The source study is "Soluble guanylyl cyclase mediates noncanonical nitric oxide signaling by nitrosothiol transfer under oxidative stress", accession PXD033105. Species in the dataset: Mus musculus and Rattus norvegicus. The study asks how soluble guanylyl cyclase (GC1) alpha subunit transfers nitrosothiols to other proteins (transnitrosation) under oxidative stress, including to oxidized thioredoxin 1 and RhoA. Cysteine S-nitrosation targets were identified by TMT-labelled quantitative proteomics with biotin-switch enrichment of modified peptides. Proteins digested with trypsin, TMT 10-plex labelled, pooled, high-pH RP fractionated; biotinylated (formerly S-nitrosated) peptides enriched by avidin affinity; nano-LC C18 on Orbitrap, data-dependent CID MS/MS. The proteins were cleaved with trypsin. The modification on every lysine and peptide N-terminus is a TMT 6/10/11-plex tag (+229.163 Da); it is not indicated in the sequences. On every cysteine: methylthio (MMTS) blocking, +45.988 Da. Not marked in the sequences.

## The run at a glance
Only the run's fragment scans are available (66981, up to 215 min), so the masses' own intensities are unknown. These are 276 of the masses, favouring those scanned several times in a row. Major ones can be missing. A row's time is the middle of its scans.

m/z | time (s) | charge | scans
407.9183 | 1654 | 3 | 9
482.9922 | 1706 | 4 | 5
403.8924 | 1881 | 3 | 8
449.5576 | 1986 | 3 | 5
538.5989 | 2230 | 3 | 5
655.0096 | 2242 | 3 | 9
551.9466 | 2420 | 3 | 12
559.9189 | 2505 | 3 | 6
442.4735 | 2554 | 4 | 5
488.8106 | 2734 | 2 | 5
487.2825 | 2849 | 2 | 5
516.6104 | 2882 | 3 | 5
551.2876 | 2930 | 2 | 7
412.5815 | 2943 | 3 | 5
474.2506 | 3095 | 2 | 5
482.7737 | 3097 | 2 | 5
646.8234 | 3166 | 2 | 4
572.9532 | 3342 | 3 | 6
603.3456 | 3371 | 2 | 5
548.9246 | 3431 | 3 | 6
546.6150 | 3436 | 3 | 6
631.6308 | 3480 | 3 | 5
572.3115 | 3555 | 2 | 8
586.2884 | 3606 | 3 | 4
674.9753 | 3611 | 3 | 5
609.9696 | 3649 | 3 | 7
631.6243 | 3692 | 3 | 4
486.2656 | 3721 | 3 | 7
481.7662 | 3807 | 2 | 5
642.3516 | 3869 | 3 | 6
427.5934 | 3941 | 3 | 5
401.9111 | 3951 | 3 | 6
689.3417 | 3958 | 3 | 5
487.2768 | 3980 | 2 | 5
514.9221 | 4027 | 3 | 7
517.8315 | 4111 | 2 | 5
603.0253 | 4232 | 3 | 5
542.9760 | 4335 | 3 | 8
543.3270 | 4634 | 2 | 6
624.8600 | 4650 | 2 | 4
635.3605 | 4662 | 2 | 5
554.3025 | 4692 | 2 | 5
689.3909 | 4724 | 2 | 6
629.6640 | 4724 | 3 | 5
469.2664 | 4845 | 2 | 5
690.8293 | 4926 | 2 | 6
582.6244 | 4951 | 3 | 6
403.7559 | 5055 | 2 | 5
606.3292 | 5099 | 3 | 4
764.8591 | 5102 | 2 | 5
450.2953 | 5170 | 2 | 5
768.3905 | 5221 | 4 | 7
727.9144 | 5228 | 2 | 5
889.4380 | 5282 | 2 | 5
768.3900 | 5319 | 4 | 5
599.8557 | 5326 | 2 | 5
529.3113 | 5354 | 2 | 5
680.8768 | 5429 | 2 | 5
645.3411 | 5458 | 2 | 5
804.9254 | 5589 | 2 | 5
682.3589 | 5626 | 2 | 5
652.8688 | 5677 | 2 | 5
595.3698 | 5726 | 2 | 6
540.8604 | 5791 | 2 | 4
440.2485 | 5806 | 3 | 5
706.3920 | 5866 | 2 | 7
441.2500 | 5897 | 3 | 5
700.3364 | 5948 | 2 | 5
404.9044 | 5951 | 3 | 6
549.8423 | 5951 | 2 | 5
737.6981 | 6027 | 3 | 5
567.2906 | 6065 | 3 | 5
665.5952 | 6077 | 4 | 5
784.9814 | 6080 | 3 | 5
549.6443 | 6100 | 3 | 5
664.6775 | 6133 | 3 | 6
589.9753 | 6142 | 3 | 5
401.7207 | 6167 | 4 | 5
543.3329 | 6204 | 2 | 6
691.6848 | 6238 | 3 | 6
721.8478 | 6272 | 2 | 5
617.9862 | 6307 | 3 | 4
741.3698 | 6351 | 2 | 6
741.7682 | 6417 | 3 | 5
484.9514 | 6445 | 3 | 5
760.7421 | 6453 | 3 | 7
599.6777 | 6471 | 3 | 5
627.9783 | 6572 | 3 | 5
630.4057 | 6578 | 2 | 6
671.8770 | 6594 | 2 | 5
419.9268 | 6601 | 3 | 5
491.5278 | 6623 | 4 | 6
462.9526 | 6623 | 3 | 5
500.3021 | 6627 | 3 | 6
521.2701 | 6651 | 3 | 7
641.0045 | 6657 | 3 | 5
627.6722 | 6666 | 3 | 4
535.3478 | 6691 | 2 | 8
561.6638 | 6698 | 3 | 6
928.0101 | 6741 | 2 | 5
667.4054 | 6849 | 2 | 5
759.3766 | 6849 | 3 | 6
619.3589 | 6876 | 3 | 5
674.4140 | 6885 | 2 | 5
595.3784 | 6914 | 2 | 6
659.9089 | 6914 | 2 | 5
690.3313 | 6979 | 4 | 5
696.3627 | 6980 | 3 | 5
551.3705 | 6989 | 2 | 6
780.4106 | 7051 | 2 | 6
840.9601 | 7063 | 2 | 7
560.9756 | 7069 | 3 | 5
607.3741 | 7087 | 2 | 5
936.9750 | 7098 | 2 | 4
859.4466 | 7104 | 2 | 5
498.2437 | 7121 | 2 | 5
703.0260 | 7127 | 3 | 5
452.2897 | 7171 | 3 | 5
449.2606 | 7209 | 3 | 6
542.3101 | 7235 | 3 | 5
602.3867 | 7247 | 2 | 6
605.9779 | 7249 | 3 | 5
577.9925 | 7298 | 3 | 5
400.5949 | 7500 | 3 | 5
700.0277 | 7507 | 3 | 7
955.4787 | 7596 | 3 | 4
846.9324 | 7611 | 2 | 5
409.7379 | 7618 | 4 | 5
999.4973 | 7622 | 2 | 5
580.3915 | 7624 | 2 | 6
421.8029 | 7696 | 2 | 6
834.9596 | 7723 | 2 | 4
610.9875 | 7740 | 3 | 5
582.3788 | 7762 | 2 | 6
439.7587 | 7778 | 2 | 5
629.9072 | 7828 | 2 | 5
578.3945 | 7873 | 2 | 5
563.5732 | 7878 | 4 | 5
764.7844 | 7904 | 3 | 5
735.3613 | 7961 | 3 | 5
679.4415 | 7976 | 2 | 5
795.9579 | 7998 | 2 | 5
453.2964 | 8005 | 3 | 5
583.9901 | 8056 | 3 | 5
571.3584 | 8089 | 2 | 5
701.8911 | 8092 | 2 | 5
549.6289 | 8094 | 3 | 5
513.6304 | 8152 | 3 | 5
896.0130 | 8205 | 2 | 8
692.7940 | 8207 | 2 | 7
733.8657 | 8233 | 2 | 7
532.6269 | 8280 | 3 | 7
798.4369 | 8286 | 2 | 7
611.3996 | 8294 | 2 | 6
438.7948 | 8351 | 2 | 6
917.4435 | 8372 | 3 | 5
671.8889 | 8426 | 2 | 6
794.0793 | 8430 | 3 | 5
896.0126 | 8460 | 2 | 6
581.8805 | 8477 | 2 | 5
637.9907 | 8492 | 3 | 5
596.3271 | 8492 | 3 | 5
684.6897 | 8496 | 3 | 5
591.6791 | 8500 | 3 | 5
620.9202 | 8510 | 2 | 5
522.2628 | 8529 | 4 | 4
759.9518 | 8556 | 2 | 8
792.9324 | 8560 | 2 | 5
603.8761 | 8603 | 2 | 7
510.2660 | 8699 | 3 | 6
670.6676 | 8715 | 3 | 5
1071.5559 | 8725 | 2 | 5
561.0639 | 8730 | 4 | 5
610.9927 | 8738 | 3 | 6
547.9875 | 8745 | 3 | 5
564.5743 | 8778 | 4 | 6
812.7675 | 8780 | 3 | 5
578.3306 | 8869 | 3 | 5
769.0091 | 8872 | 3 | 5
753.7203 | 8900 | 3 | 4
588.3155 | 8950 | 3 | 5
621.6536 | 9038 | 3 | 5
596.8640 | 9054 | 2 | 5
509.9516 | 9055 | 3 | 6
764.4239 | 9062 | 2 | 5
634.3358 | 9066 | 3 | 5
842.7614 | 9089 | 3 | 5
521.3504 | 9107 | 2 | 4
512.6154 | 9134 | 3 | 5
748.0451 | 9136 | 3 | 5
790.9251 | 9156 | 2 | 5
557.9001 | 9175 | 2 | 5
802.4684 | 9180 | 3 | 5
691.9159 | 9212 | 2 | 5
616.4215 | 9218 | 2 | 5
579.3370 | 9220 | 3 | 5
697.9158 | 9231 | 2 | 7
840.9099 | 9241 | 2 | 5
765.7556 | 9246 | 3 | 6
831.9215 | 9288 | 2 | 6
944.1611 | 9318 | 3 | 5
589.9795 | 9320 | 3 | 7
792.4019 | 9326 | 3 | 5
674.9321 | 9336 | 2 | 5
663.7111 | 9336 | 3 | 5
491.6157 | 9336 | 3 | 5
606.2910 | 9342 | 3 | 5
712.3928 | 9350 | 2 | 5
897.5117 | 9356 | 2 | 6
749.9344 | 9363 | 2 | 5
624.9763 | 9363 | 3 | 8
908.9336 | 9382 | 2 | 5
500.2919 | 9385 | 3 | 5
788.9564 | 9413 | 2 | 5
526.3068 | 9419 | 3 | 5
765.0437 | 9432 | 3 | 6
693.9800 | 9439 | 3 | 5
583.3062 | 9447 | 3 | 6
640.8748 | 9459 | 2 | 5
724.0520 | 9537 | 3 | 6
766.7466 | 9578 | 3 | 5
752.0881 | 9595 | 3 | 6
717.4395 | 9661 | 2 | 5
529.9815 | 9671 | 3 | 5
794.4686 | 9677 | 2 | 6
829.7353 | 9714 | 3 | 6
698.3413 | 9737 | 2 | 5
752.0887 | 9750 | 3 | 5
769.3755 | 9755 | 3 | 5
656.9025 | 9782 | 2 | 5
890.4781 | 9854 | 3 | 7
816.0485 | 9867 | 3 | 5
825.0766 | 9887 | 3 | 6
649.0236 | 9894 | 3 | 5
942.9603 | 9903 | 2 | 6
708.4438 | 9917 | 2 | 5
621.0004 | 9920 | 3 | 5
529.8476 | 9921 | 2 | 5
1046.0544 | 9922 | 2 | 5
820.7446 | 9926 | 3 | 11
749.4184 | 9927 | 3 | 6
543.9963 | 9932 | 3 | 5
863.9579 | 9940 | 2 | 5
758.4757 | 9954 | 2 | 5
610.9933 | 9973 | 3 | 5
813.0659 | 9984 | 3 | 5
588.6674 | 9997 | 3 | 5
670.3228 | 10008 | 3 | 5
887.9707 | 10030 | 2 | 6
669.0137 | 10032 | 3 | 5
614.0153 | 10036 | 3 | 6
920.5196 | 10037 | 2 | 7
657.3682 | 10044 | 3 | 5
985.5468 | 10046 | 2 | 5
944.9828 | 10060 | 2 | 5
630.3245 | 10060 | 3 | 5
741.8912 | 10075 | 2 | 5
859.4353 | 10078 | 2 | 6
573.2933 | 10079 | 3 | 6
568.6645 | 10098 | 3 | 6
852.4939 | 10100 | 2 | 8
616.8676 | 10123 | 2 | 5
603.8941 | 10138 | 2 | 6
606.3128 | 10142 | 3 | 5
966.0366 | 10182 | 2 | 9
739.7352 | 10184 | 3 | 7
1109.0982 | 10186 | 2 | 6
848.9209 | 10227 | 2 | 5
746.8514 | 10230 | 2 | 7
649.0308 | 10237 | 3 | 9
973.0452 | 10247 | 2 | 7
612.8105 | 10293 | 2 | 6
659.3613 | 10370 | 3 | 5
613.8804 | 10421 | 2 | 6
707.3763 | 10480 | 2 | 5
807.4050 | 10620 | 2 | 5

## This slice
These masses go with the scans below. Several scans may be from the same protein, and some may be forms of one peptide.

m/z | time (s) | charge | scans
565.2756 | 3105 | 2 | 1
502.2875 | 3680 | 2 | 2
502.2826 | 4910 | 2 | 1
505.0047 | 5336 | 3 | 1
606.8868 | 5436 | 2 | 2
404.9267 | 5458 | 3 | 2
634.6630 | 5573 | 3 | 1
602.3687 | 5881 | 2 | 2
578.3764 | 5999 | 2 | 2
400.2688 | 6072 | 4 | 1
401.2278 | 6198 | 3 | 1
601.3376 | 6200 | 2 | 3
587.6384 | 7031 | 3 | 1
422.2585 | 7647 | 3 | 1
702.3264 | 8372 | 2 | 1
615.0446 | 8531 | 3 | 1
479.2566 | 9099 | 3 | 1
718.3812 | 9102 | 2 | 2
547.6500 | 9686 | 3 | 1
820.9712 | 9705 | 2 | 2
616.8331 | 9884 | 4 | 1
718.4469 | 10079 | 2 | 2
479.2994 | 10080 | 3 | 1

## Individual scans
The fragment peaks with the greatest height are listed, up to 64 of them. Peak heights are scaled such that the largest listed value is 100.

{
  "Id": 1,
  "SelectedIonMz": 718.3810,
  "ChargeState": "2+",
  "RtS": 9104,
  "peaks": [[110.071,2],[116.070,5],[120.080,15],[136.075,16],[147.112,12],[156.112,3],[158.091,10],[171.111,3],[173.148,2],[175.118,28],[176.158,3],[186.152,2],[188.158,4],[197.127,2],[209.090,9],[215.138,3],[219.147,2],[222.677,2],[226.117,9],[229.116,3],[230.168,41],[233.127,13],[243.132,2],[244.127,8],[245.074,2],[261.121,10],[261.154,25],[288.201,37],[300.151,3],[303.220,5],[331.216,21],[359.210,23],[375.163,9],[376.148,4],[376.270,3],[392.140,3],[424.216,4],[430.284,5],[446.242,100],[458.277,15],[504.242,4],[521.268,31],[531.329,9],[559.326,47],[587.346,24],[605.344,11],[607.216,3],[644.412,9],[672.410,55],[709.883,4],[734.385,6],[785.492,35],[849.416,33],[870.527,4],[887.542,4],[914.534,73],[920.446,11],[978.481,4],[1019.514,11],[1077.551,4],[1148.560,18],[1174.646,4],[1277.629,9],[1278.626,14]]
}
Best match: EVFEDAVEIR
Estimated confidence: 99%
Could also be: none
Source protein: Nucleolin (Ncl, P13383, Rattus norvegicus)
Fragment ions:
mz,ion
175.12,y1
288.20,y2
587.35,y5
978.48,y8
1077.55,y9
359.21,b1
458.28,b2
605.34,b3
734.39,b4
849.42,b5
920.45,b6
1019.51,b7
1148.56,b8
158.09,y1-NH3
331.22,a1
430.28,a2
300.15,int AVE
392.14,int FED
120.08,imm F
230.17,tag ion

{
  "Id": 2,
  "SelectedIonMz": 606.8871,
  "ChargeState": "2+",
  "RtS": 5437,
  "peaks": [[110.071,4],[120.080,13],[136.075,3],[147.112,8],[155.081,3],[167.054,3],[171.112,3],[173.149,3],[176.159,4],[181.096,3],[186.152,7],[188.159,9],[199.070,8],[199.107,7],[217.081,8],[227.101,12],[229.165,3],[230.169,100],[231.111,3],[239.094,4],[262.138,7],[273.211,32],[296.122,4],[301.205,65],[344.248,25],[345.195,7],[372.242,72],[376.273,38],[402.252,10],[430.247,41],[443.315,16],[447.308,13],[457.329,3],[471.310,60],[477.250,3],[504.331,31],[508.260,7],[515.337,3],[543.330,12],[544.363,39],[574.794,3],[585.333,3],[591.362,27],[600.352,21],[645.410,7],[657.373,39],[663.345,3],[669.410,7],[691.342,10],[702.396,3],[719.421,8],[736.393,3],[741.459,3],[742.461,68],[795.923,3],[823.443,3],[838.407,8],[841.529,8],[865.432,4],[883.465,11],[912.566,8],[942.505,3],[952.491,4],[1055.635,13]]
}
Best match: AAVPTPAK
Estimated confidence: 99%
Could also be: none
Source protein: Nucleolin (Ncl, P13383, Rattus norvegicus)
Fragment ions:
mz,ion
376.27,y1
447.31,y2
544.36,y3
645.41,y4
742.46,y5
841.53,y6
912.57,y7
301.21,b1
372.24,b2
471.31,b3
669.41,b5
273.21,a1
344.25,a2
443.32,a3
171.11,int AV
181.10,int PT-H2O
199.11,int PT
230.17,tag ion

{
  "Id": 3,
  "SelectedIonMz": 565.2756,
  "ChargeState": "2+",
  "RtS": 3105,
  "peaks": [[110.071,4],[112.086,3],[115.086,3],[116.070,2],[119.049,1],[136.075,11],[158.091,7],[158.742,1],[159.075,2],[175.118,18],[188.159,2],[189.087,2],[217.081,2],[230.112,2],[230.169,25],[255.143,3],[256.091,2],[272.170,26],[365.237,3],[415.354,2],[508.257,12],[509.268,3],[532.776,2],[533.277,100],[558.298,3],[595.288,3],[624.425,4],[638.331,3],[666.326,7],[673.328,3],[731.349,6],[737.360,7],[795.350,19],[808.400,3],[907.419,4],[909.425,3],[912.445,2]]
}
Best match: YDSAAAM[Oxidation]R
Estimated confidence: 99%
Could also be: none
Source protein: Protein Wnt-5a (Wnt5a, Q9QXQ7, Rattus norvegicus) (or a close relative)
Fragment ions:
mz,ion
175.12,y1
508.26,b2
595.29,b3
666.33,b4
737.36,b5
808.40,b6
158.09,y1-NH3
558.30,y6-CH4SO
365.24,a1
638.33,a4
533.28,precursor-CH4SO^2+
230.11,int SAA
112.09,imm R-NH3
136.08,imm Y
230.17,tag ion

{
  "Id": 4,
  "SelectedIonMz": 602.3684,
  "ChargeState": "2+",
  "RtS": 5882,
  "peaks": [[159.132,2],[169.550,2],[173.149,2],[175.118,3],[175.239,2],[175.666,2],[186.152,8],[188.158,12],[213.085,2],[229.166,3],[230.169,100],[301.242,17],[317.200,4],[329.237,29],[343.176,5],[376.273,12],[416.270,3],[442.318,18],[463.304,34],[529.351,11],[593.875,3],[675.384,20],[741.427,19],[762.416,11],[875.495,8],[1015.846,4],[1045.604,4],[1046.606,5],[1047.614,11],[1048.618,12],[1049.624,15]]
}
Best match: VLSPDSK
Estimated confidence: 99%
Could also be: none
Source protein: 3-phosphoinositide-dependent protein kinase 1 (Pdpk1, O55173, Rattus norvegicus)
Fragment ions:
mz,ion
376.27,y1
463.30,y2
675.38,y4
762.42,y5
875.50,y6
329.24,b1
442.32,b2
529.35,b3
741.43,b5
301.24,a1
213.09,int PD
230.17,tag ion

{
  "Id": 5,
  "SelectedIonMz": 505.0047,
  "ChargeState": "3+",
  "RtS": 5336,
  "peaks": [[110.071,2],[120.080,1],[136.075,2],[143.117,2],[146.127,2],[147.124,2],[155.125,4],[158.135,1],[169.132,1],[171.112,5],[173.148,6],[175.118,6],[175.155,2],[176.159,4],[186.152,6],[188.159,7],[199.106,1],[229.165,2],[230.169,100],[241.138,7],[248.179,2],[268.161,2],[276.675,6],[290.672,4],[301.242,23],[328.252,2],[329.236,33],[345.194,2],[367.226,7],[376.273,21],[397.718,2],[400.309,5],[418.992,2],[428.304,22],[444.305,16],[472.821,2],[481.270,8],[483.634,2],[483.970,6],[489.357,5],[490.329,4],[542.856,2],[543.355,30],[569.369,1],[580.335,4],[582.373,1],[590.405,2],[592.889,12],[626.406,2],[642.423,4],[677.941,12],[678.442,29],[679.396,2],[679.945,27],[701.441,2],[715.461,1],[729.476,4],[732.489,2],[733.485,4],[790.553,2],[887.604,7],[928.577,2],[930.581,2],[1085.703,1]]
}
Best match: VVPTPGKK
Estimated confidence: 99%
Could also be: none
Source protein: Nucleolin (Ncl, P13383, Rattus norvegicus)
Fragment ions:
mz,ion
376.27,y1
790.55,y3
887.60,y4
444.31,y4^2+
1085.70,y6
543.36,y6^2+
592.89,y7^2+
329.24,b1
428.30,b2
626.41,b4
569.37,b7^2+
301.24,a1
400.31,a2
230.17,tag ion

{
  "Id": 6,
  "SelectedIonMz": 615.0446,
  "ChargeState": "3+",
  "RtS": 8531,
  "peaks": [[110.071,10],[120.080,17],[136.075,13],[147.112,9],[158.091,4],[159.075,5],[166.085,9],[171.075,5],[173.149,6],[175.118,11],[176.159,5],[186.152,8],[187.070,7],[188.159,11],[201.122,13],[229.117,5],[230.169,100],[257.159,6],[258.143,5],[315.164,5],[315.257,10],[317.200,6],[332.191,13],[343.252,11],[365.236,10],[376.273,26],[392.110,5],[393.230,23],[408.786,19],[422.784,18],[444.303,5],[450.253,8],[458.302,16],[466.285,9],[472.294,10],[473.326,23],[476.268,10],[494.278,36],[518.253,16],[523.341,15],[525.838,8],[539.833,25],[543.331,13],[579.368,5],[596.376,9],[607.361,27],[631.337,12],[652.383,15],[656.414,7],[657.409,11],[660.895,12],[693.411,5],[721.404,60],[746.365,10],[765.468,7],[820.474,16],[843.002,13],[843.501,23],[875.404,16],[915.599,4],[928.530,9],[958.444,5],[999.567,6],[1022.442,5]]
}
Best match: SKGIAYIEFK
Estimated confidence: 99%
Could also be: none
Source protein: Nucleolin (Ncl, P13383, Rattus norvegicus)
Fragment ions:
mz,ion
376.27,y1
523.34,y2
652.38,y3
765.47,y4
928.53,y5
999.57,y6
317.20,b1
422.78,b4^2+
915.60,b5
458.30,b5^2+
539.83,b6^2+
596.38,b7^2+
660.90,b8^2+
120.08,imm F
136.08,imm Y
230.17,tag ion

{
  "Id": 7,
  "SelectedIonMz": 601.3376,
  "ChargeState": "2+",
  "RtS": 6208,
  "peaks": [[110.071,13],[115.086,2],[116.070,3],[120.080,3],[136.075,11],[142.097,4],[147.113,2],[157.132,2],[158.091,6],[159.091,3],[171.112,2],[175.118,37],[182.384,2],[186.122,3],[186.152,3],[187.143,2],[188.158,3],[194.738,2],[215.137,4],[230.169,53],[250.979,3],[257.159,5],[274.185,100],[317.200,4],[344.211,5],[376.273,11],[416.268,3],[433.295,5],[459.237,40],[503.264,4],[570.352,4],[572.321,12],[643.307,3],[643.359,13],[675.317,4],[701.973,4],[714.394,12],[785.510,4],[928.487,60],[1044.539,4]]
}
Best match: NDLAAVDVR
Estimated confidence: 99%
Could also be: none
Source protein: Nucleolin (Ncl, P13383, Rattus norvegicus)
Fragment ions:
mz,ion
175.12,y1
274.19,y2
344.21,b1
459.24,b2
572.32,b3
643.36,b4
714.39,b5
928.49,b7
158.09,y1-NH3
257.16,y2-NH3
171.11,int AV
230.17,tag ion

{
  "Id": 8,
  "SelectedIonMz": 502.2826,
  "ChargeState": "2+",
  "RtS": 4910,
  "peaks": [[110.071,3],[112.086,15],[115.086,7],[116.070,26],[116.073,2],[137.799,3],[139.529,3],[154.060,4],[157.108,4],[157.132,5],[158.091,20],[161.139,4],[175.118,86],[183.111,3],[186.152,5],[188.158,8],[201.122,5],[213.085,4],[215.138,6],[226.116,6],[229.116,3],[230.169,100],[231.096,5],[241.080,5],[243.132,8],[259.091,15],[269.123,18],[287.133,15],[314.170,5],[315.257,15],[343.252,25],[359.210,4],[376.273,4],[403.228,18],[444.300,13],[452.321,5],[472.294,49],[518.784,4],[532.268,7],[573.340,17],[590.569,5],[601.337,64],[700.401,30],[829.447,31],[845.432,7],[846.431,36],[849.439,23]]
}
Best match: unidentified

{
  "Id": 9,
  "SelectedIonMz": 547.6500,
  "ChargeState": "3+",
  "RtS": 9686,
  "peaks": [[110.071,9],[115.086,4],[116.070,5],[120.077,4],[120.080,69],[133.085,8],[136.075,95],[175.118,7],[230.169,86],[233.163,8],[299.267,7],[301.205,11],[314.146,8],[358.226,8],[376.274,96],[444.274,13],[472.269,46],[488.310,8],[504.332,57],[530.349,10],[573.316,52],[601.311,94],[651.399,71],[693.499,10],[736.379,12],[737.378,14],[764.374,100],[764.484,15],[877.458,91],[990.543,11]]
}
Best match: AGNEYLIFQK
Estimated confidence: 99%
Could also be: none
Source protein: 3-phosphoinositide-dependent protein kinase 1 (Pdpk1, O55173, Rattus norvegicus)
Fragment ions:
mz,ion
376.27,y1
504.33,y2
651.40,y3
764.48,y4
301.21,b1
358.23,b2
472.27,b3
601.31,b4
764.37,b5
877.46,b6
990.54,b7
444.27,a3
573.32,a4
736.38,a5
120.08,imm F
136.08,imm Y
230.17,tag ion

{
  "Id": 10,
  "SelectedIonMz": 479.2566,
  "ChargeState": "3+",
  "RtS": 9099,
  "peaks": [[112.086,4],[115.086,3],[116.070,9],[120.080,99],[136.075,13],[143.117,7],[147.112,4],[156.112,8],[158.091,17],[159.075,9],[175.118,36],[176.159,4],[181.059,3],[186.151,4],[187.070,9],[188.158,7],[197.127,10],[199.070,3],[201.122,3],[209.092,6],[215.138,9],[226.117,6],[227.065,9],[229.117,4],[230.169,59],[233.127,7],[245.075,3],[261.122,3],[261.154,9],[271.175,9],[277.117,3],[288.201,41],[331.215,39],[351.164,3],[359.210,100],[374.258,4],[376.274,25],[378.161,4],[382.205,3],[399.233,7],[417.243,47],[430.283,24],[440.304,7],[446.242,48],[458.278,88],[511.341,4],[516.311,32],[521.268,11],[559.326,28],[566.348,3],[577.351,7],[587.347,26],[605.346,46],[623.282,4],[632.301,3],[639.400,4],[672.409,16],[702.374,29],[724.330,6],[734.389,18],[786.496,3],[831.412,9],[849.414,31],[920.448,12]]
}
Same neutral mass as scan 1, in a different charge state and at about the same time. Shared peaks include scan 1's b2, b3, b4, b5, b6, y1, y2 and y5.
Best match: EVFEDAVEIR
Estimated confidence: 99%
Could also be: none
Source protein: Nucleolin (Ncl, P13383, Rattus norvegicus)
Fragment ions:
mz,ion
175.12,y1
288.20,y2
417.24,y3
516.31,y4
587.35,y5
702.37,y6
831.41,y7
359.21,b1
458.28,b2
605.35,b3
734.39,b4
849.41,b5
920.45,b6
158.09,y1-NH3
271.18,y2-NH3
399.23,y3-H2O
331.22,a1
430.28,a2
577.35,a3
159.08,int DA-CO
187.07,int DA
201.12,int VE-CO
227.07,int ED-H2O
229.12,int VE
245.08,int ED
277.12,int FE
112.09,imm R-NH3
120.08,imm F
230.17,tag ion

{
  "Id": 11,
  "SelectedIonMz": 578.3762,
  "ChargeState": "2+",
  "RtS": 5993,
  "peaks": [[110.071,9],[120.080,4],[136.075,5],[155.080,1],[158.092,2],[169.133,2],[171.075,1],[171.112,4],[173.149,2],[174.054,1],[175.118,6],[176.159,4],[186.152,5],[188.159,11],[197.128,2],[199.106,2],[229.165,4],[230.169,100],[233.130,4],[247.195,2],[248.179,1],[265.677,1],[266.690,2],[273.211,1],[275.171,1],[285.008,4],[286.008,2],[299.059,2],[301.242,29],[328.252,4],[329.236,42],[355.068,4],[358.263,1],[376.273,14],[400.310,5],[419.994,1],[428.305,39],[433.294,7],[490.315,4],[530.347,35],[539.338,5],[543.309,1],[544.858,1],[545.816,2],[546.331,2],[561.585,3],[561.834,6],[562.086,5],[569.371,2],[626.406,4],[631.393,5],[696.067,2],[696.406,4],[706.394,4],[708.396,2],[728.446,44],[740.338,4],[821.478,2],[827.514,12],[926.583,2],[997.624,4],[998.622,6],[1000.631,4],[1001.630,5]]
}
Against scan 5, the neutral mass is about 357.25 Da lighter. Shared peaks include that scan's b1, b2, b4 and y1. Moved by the same mass: that scan's y3 to 433.29 (y2 here), y4 to 530.35 (y3 here), y6 to 728.45 (y5 here).
Best match: VVPTPGK
Estimated confidence: 99%
Could also be: none
Source protein: Nucleolin (Ncl, P13383, Rattus norvegicus)
Fragment ions:
mz,ion
376.27,y1
433.29,y2
530.35,y3
631.39,y4
728.45,y5
827.51,y6
329.24,b1
428.31,b2
626.41,b4
358.26,y1-H2O
301.24,a1
400.31,a2
569.37,precursor-H2O^2+
155.08,int PG
169.13,int VP-CO
171.11,int PT-CO
197.13,int VP
199.11,int PT
230.17,tag ion

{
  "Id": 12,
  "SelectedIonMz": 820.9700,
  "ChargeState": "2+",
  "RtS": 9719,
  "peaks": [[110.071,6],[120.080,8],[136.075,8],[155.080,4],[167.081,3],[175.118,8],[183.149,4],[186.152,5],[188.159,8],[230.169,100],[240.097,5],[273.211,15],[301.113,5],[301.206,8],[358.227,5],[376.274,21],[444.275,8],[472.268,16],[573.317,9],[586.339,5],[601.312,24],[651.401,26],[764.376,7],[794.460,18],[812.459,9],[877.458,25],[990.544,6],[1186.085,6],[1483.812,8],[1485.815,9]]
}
Same neutral mass as scan 9, in a different charge state. Recurring here: scan 9's b2, b3, b4, b5, b6, b7, y1 and y3.
Best match: AGNEYLIFQK
Estimated confidence: 99%
Could also be: none
Source protein: 3-phosphoinositide-dependent protein kinase 1 (Pdpk1, O55173, Rattus norvegicus)
Fragment ions:
mz,ion
376.27,y1
651.40,y3
301.21,b1
358.23,b2
472.27,b3
601.31,b4
764.38,b5
877.46,b6
990.54,b7
273.21,a1
444.28,a3
573.32,a4
812.46,precursor-NH3^2+
301.11,int GNE
120.08,imm F
136.08,imm Y
230.17,tag ion

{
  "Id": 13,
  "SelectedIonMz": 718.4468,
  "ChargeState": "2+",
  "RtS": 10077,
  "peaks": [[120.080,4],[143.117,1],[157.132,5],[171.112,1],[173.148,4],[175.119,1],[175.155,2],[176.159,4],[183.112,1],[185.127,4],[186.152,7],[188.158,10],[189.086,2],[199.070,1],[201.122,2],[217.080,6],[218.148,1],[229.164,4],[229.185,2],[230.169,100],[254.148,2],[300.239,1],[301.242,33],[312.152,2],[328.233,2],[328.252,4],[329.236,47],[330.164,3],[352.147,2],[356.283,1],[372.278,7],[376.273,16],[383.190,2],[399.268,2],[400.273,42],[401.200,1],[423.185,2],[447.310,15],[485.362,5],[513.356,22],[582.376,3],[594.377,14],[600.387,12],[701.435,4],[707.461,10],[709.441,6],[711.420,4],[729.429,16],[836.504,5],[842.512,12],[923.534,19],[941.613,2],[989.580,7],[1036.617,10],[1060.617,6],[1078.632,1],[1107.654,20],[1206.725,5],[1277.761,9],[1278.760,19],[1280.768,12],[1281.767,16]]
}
Best match: VAISELFAK
Estimated confidence: 99%
Could also be: none
Source protein: Nucleolin (Ncl, P13383, Rattus norvegicus)
Fragment ions:
mz,ion
376.27,y1
447.31,y2
594.38,y3
707.46,y4
836.50,y5
923.53,y6
1036.62,y7
1107.65,y8
329.24,b1
400.27,b2
513.36,b3
600.39,b4
729.43,b5
842.51,b6
989.58,b7
1060.62,b8
582.38,b4-H2O
711.42,b5-H2O
301.24,a1
372.28,a2
485.36,a3
701.44,a5
709.44,precursor-H2O^2+
157.13,int AI-CO
183.11,int IS-H2O
185.13,int AI
189.09,int SE-CO
199.07,int SE-H2O
201.12,int IS
217.08,int SE
312.15,int ISE-H2O
330.16,int ISE
401.20,int AISE
120.08,imm F
230.17,tag ion

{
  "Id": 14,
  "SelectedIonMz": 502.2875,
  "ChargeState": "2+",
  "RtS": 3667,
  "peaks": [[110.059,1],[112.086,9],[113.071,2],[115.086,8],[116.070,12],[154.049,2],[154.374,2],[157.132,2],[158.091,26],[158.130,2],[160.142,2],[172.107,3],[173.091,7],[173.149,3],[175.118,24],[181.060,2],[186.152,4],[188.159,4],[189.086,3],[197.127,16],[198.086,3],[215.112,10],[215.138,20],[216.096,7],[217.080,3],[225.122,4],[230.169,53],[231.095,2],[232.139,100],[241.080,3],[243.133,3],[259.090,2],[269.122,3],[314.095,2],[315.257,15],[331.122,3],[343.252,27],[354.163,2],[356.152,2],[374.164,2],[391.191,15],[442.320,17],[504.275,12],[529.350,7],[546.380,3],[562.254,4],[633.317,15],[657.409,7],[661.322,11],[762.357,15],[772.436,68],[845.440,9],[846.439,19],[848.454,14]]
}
Best match: LVSQDGR
Estimated confidence: 99%
Could also be: none
Source protein: Nucleolin (Ncl, P13383, Rattus norvegicus)
Fragment ions:
mz,ion
175.12,y1
232.14,y2
562.25,y5
661.32,y6
343.25,b1
442.32,b2
529.35,b3
657.41,b4
772.44,b5
158.09,y1-NH3
215.11,y2-NH3
315.26,a1
198.09,int SQ-H2O
216.10,int SQ
331.12,int SQD
112.09,imm R-NH3
230.17,tag ion

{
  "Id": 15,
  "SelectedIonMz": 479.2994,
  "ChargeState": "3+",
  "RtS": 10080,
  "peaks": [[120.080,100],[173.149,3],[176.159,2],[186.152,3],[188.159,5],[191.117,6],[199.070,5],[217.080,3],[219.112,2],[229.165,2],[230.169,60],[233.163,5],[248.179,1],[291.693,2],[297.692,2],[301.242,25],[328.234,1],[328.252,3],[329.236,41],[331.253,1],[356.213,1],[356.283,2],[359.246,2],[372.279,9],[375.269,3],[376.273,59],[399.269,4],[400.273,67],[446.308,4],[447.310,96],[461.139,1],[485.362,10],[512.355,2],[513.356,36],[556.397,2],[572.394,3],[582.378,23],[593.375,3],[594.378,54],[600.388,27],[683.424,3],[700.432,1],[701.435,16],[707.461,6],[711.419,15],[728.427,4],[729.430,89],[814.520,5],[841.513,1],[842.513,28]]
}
Same neutral mass as scan 13, at another charge and at about the same time. Recurring here: scan 13's b3, b4, b5, b6, y1, y2, y3 and y4.
Best match: VAISELFAK
Estimated confidence: 99%
Could also be: none
Source protein: Nucleolin (Ncl, P13383, Rattus norvegicus)
Fragment ions:
mz,ion
376.27,y1
447.31,y2
594.38,y3
297.69,y3^2+
707.46,y4
329.24,b1
400.27,b2
513.36,b3
600.39,b4
729.43,b5
842.51,b6
359.25,y1-NH3
582.38,b4-H2O
711.42,b5-H2O
301.24,a1
372.28,a2
485.36,a3
572.39,a4
701.44,a5
814.52,a6
191.12,int FA-CO
199.07,int SE-H2O
217.08,int SE
219.11,int FA
120.08,imm F
230.17,tag ion

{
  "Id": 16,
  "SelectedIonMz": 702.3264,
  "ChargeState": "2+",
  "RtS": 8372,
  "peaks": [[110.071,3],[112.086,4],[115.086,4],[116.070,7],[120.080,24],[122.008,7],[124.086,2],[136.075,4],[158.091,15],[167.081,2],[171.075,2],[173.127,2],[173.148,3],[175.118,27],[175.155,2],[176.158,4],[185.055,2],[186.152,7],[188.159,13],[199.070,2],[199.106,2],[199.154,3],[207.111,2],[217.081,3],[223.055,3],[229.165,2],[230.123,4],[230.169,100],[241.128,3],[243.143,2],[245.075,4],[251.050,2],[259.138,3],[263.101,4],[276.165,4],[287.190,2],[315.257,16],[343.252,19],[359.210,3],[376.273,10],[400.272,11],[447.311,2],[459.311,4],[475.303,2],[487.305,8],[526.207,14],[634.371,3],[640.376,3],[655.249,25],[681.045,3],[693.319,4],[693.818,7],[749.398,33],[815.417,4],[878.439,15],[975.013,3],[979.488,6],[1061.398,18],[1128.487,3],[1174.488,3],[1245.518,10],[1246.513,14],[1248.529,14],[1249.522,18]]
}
Best match: IGSFDETCTR
Estimated confidence: 99%
Could also be: none
Source protein: 3-phosphoinositide-dependent protein kinase 1 (Pdpk1, O55173, Rattus norvegicus)
Fragment ions:
mz,ion
175.12,y1
276.17,y2
526.21,y4
655.25,y5
1061.40,y9
343.25,b1
400.27,b2
487.31,b3
634.37,b4
749.40,b5
878.44,b6
979.49,b7
1128.49,b8
158.09,y1-NH3
259.14,y2-NH3
315.26,a1
459.31,a3
693.32,precursor-H2O^2+
217.08,int DE-CO
223.06,int TC-CO
245.08,int DE
251.05,int TC
263.10,int FD
112.09,imm R-NH3
120.08,imm F
230.17,tag ion
693.82,precursor-H2O^2+ isotope

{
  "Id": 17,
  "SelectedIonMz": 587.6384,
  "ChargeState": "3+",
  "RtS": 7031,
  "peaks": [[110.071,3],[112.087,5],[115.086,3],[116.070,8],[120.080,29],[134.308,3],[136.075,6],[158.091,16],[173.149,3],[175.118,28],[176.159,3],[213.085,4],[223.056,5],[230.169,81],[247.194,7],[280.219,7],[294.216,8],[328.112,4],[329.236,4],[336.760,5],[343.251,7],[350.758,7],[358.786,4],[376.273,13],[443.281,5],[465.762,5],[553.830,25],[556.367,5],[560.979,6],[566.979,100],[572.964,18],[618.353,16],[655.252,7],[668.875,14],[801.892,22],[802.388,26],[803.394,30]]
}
Best match: KIGSFDETCTR
Estimated confidence: 99%
Could also be: none
Source protein: 3-phosphoinositide-dependent protein kinase 1 (Pdpk1, O55173, Rattus norvegicus)
Fragment ions:
mz,ion
175.12,y1
213.09,y3^2+
655.25,y5
294.22,b1^2+
350.76,b2^2+
553.83,b6^2+
618.35,b7^2+
668.88,b8^2+
158.09,y1-NH3
112.09,imm R-NH3
120.08,imm F
230.17,tag ion

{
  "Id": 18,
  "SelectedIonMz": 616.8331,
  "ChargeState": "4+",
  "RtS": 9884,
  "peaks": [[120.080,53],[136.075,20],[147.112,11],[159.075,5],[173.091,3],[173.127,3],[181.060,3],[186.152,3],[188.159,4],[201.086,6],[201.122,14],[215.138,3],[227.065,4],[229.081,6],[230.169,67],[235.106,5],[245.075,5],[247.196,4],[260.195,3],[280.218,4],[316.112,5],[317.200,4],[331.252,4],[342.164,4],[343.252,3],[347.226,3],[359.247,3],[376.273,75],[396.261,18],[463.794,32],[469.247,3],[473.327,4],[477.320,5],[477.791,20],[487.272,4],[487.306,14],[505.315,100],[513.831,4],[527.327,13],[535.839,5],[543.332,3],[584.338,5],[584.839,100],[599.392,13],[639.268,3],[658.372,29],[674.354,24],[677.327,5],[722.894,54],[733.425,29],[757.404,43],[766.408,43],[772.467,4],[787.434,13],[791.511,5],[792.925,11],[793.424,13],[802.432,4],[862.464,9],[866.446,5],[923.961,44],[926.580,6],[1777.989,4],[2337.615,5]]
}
Best match: KFGYVDFESAEDLEK
Estimated confidence: 99%
Could also be: none
Source protein: Nucleolin (Ncl, P13383, Rattus norvegicus)
Fragment ions:
mz,ion
376.27,y1
505.32,y2
733.43,y4
862.46,y5
791.51,b3
396.26,b3^2+
477.79,b4^2+
527.33,b5^2+
584.84,b6^2+
658.37,b7^2+
722.89,b8^2+
766.41,b9^2+
866.45,b11^2+
923.96,b12^2+
359.25,y1-NH3
487.31,y2-H2O
757.40,b9-H2O^2+
792.93,b10-H2O^2+
159.08,int SA
173.09,int AE-CO
201.09,int AE
227.07,int ED-H2O
245.08,int ED
316.11,int AED
120.08,imm F
136.08,imm Y
230.17,tag ion
793.42,b10-H2O^2+ isotope

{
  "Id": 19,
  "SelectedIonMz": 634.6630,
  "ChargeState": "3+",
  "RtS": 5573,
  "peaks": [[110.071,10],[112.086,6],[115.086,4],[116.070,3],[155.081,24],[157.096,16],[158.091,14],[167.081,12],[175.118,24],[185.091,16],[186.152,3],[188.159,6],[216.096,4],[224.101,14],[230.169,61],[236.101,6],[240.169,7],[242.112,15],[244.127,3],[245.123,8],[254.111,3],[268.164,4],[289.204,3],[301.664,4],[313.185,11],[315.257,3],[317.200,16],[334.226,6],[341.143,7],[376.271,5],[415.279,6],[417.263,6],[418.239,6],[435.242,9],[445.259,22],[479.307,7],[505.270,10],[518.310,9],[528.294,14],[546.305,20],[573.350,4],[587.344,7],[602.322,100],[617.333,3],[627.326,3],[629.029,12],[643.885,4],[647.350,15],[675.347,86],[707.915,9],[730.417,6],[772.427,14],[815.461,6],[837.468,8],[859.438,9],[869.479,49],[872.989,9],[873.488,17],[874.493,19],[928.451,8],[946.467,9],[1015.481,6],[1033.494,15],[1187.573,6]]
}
Best match: SQTEPSSSPGIPSGVSR
Estimated confidence: 99%
Could also be: none
Source protein: 3-phosphoinositide-dependent protein kinase 1 (Pdpk1, O55173, Rattus norvegicus)
Fragment ions:
mz,ion
175.12,y1
418.24,y4
505.27,y5
602.32,y6
301.66,y6^2+
772.43,y8
869.48,y9
435.24,y9^2+
317.20,b1
445.26,b2
546.31,b3
675.35,b4
859.44,b6
946.47,b7
1033.49,b8
1187.57,b10
158.09,y1-NH3
245.12,y2-NH3
528.29,b3-H2O
928.45,b7-H2O
1015.48,b8-H2O
289.20,a1
417.26,a2
518.31,a3
647.35,a4
155.08,int PG
157.10,int GV
167.08,int PS-H2O
185.09,int PS
224.10,int SPG-H2O
242.11,int SPG
244.13,int SGV
268.16,int PGI
112.09,imm R-NH3
230.17,tag ion

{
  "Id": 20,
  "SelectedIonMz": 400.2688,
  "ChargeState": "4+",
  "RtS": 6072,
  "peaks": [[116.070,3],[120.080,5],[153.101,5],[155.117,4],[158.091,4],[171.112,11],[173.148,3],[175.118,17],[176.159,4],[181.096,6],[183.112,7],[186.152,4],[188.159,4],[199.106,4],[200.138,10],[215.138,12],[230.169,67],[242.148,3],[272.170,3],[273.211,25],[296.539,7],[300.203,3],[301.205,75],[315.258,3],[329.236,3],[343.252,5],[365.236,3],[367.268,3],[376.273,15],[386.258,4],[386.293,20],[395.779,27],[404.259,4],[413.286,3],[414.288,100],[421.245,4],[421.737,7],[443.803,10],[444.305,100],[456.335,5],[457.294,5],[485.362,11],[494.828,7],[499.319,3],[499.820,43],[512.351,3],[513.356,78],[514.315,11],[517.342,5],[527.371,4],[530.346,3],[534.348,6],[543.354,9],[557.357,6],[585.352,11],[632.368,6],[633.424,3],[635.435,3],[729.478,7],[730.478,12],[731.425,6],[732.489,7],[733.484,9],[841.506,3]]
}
Best match: ALVPTPGKK
Estimated confidence: 99%
Could also be: none
Source protein: Nucleolin (Ncl, P13383, Rattus norvegicus)
Fragment ions:
mz,ion
376.27,y1
367.27,y2^2+
395.78,y3^2+
444.31,y4^2+
296.54,y4^3+
494.83,y5^2+
543.35,y6^2+
301.21,b1
414.29,b2
513.36,b3
534.35,y6-H2O^2+
273.21,a1
386.29,a2
485.36,a3
171.11,int PT-CO
181.10,int PT-H2O
199.11,int PT
230.17,tag ion

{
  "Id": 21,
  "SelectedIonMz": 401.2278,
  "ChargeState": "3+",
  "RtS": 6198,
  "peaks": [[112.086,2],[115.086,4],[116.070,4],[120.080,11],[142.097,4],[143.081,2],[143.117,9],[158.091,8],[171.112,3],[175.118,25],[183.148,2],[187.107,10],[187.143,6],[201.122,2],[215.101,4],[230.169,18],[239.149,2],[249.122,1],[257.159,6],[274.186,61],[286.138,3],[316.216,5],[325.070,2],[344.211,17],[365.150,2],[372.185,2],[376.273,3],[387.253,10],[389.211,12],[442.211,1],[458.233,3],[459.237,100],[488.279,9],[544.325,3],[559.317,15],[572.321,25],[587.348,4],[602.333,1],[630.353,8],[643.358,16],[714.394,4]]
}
The same neutral mass as scan 7, in a different charge state and at about the same time. The peaks in common include scan 7's b1, b2, b3, b4, b5, y1 and y2.
Best match: NDLAAVDVR
Estimated confidence: 99%
Could also be: none
Source protein: Nucleolin (Ncl, P13383, Rattus norvegicus)
Fragment ions:
mz,ion
175.12,y1
274.19,y2
389.21,y3
488.28,y4
559.32,y5
630.35,y6
344.21,b1
459.24,b2
572.32,b3
643.36,b4
714.39,b5
158.09,y1-NH3
257.16,y2-NH3
372.19,y3-NH3
442.21,b2-NH3
316.22,a1
544.33,a3
115.09,int AA-CO
143.08,int AA
143.12,int AV-CO
171.11,int AV
187.11,int VD-CO
215.10,int VD
286.14,int AVD
112.09,imm R-NH3
230.17,tag ion

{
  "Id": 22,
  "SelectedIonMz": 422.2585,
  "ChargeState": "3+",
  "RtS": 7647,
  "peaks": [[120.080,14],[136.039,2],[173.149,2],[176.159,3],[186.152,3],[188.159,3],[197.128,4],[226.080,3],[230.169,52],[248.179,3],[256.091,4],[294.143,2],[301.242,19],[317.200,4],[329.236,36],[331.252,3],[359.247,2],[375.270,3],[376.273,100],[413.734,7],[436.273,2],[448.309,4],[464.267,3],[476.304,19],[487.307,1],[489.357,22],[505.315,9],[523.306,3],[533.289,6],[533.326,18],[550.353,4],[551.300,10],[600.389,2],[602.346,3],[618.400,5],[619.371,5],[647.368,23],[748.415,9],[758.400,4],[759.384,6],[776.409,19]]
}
Best match: VFGNEIK
Estimated confidence: 99%
Could also be: none
Source protein: Nucleolin (Ncl, P13383, Rattus norvegicus)
Fragment ions:
mz,ion
376.27,y1
489.36,y2
618.40,y3
329.24,b1
476.30,b2
533.33,b3
647.37,b4
776.41,b5
359.25,y1-NH3
600.39,y3-H2O
758.40,b5-H2O
759.38,b5-NH3
301.24,a1
448.31,a2
619.37,a4
748.42,a5
120.08,imm F
230.17,tag ion

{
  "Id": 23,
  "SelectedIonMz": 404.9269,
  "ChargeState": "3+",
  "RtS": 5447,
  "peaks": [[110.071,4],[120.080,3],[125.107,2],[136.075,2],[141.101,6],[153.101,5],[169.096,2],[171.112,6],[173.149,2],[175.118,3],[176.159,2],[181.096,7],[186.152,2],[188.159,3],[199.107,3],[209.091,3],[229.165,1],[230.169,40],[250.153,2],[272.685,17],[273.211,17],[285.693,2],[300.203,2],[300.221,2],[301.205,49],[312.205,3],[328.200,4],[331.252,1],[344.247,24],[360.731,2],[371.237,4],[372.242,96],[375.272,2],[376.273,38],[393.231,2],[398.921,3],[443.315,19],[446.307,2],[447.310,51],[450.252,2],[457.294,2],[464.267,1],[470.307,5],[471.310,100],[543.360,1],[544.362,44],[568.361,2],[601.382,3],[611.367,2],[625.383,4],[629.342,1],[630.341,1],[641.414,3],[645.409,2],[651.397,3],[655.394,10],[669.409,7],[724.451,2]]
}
The same neutral mass as scan 2, in a different charge state and at about the same time. Shared peaks include scan 2's b1, b2, b3, b5, y1, y2, y3 and y4.
Best match: AAVPTPAK
Estimated confidence: 99%
Could also be: none
Source protein: Nucleolin (Ncl, P13383, Rattus norvegicus)
Fragment ions:
mz,ion
376.27,y1
447.31,y2
544.36,y3
272.69,y3^2+
645.41,y4
301.21,b1
372.24,b2
471.31,b3
568.36,b4
669.41,b5
724.45,y5-H2O
651.40,b5-H2O
273.21,a1
344.25,a2
443.32,a3
641.41,a5
398.92,precursor-H2O^3+
141.10,int PA-CO
169.10,int PA
171.11,int AV
181.10,int PT-H2O
199.11,int PT
230.17,tag ion

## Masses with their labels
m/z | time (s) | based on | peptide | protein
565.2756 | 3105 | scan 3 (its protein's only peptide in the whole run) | YDSAAAM[Oxidation]R | Wnt5a (or a close relative) (rests on one peptide)
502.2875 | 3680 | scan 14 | LVSQDGR | Ncl
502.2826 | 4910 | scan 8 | unassigned | -
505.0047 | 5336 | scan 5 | VVPTPGKK | Ncl
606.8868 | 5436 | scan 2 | AAVPTPAK | Ncl
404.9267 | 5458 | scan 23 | AAVPTPAK | Ncl
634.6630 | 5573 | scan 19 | SQTEPSSSPGIPSGVSR | Pdpk1
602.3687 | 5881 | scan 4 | VLSPDSK | Pdpk1
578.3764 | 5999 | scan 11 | VVPTPGK | Ncl
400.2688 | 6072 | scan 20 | ALVPTPGKK | Ncl
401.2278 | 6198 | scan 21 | NDLAAVDVR | Ncl
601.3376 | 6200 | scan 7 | NDLAAVDVR | Ncl
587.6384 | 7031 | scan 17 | KIGSFDETCTR | Pdpk1
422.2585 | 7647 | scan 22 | VFGNEIK | Ncl
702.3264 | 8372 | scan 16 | IGSFDETCTR | Pdpk1
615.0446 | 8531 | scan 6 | SKGIAYIEFK | Ncl
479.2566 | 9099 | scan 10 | EVFEDAVEIR | Ncl
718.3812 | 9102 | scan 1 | EVFEDAVEIR | Ncl
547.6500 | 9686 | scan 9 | AGNEYLIFQK | Pdpk1
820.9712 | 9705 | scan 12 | AGNEYLIFQK | Pdpk1
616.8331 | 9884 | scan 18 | KFGYVDFESAEDLEK | Ncl
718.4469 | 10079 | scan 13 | VAISELFAK | Ncl
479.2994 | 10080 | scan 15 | VAISELFAK | Ncl

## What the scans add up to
- Scans 1, 2, 5, 6, 7, 10, 11, 13, 14, 15, 18, 20, 21, 22 and 23: 11 peptides of Nucleolin (Ncl, P13383, Rattus norvegicus). These scans cover residues 72-79, 103-110, 117-125, 329-346, 352-366, 375-381 and 415-441 of its 713 residues.
- Scans 4, 9, 12, 16, 17 and 19: 5 peptides of 3-phosphoinositide-dependent protein kinase 1 (Pdpk1, O55173, Rattus norvegicus). These scans cover residues 31-47, 176-186, 232-238 and 287-296 of its 559 residues.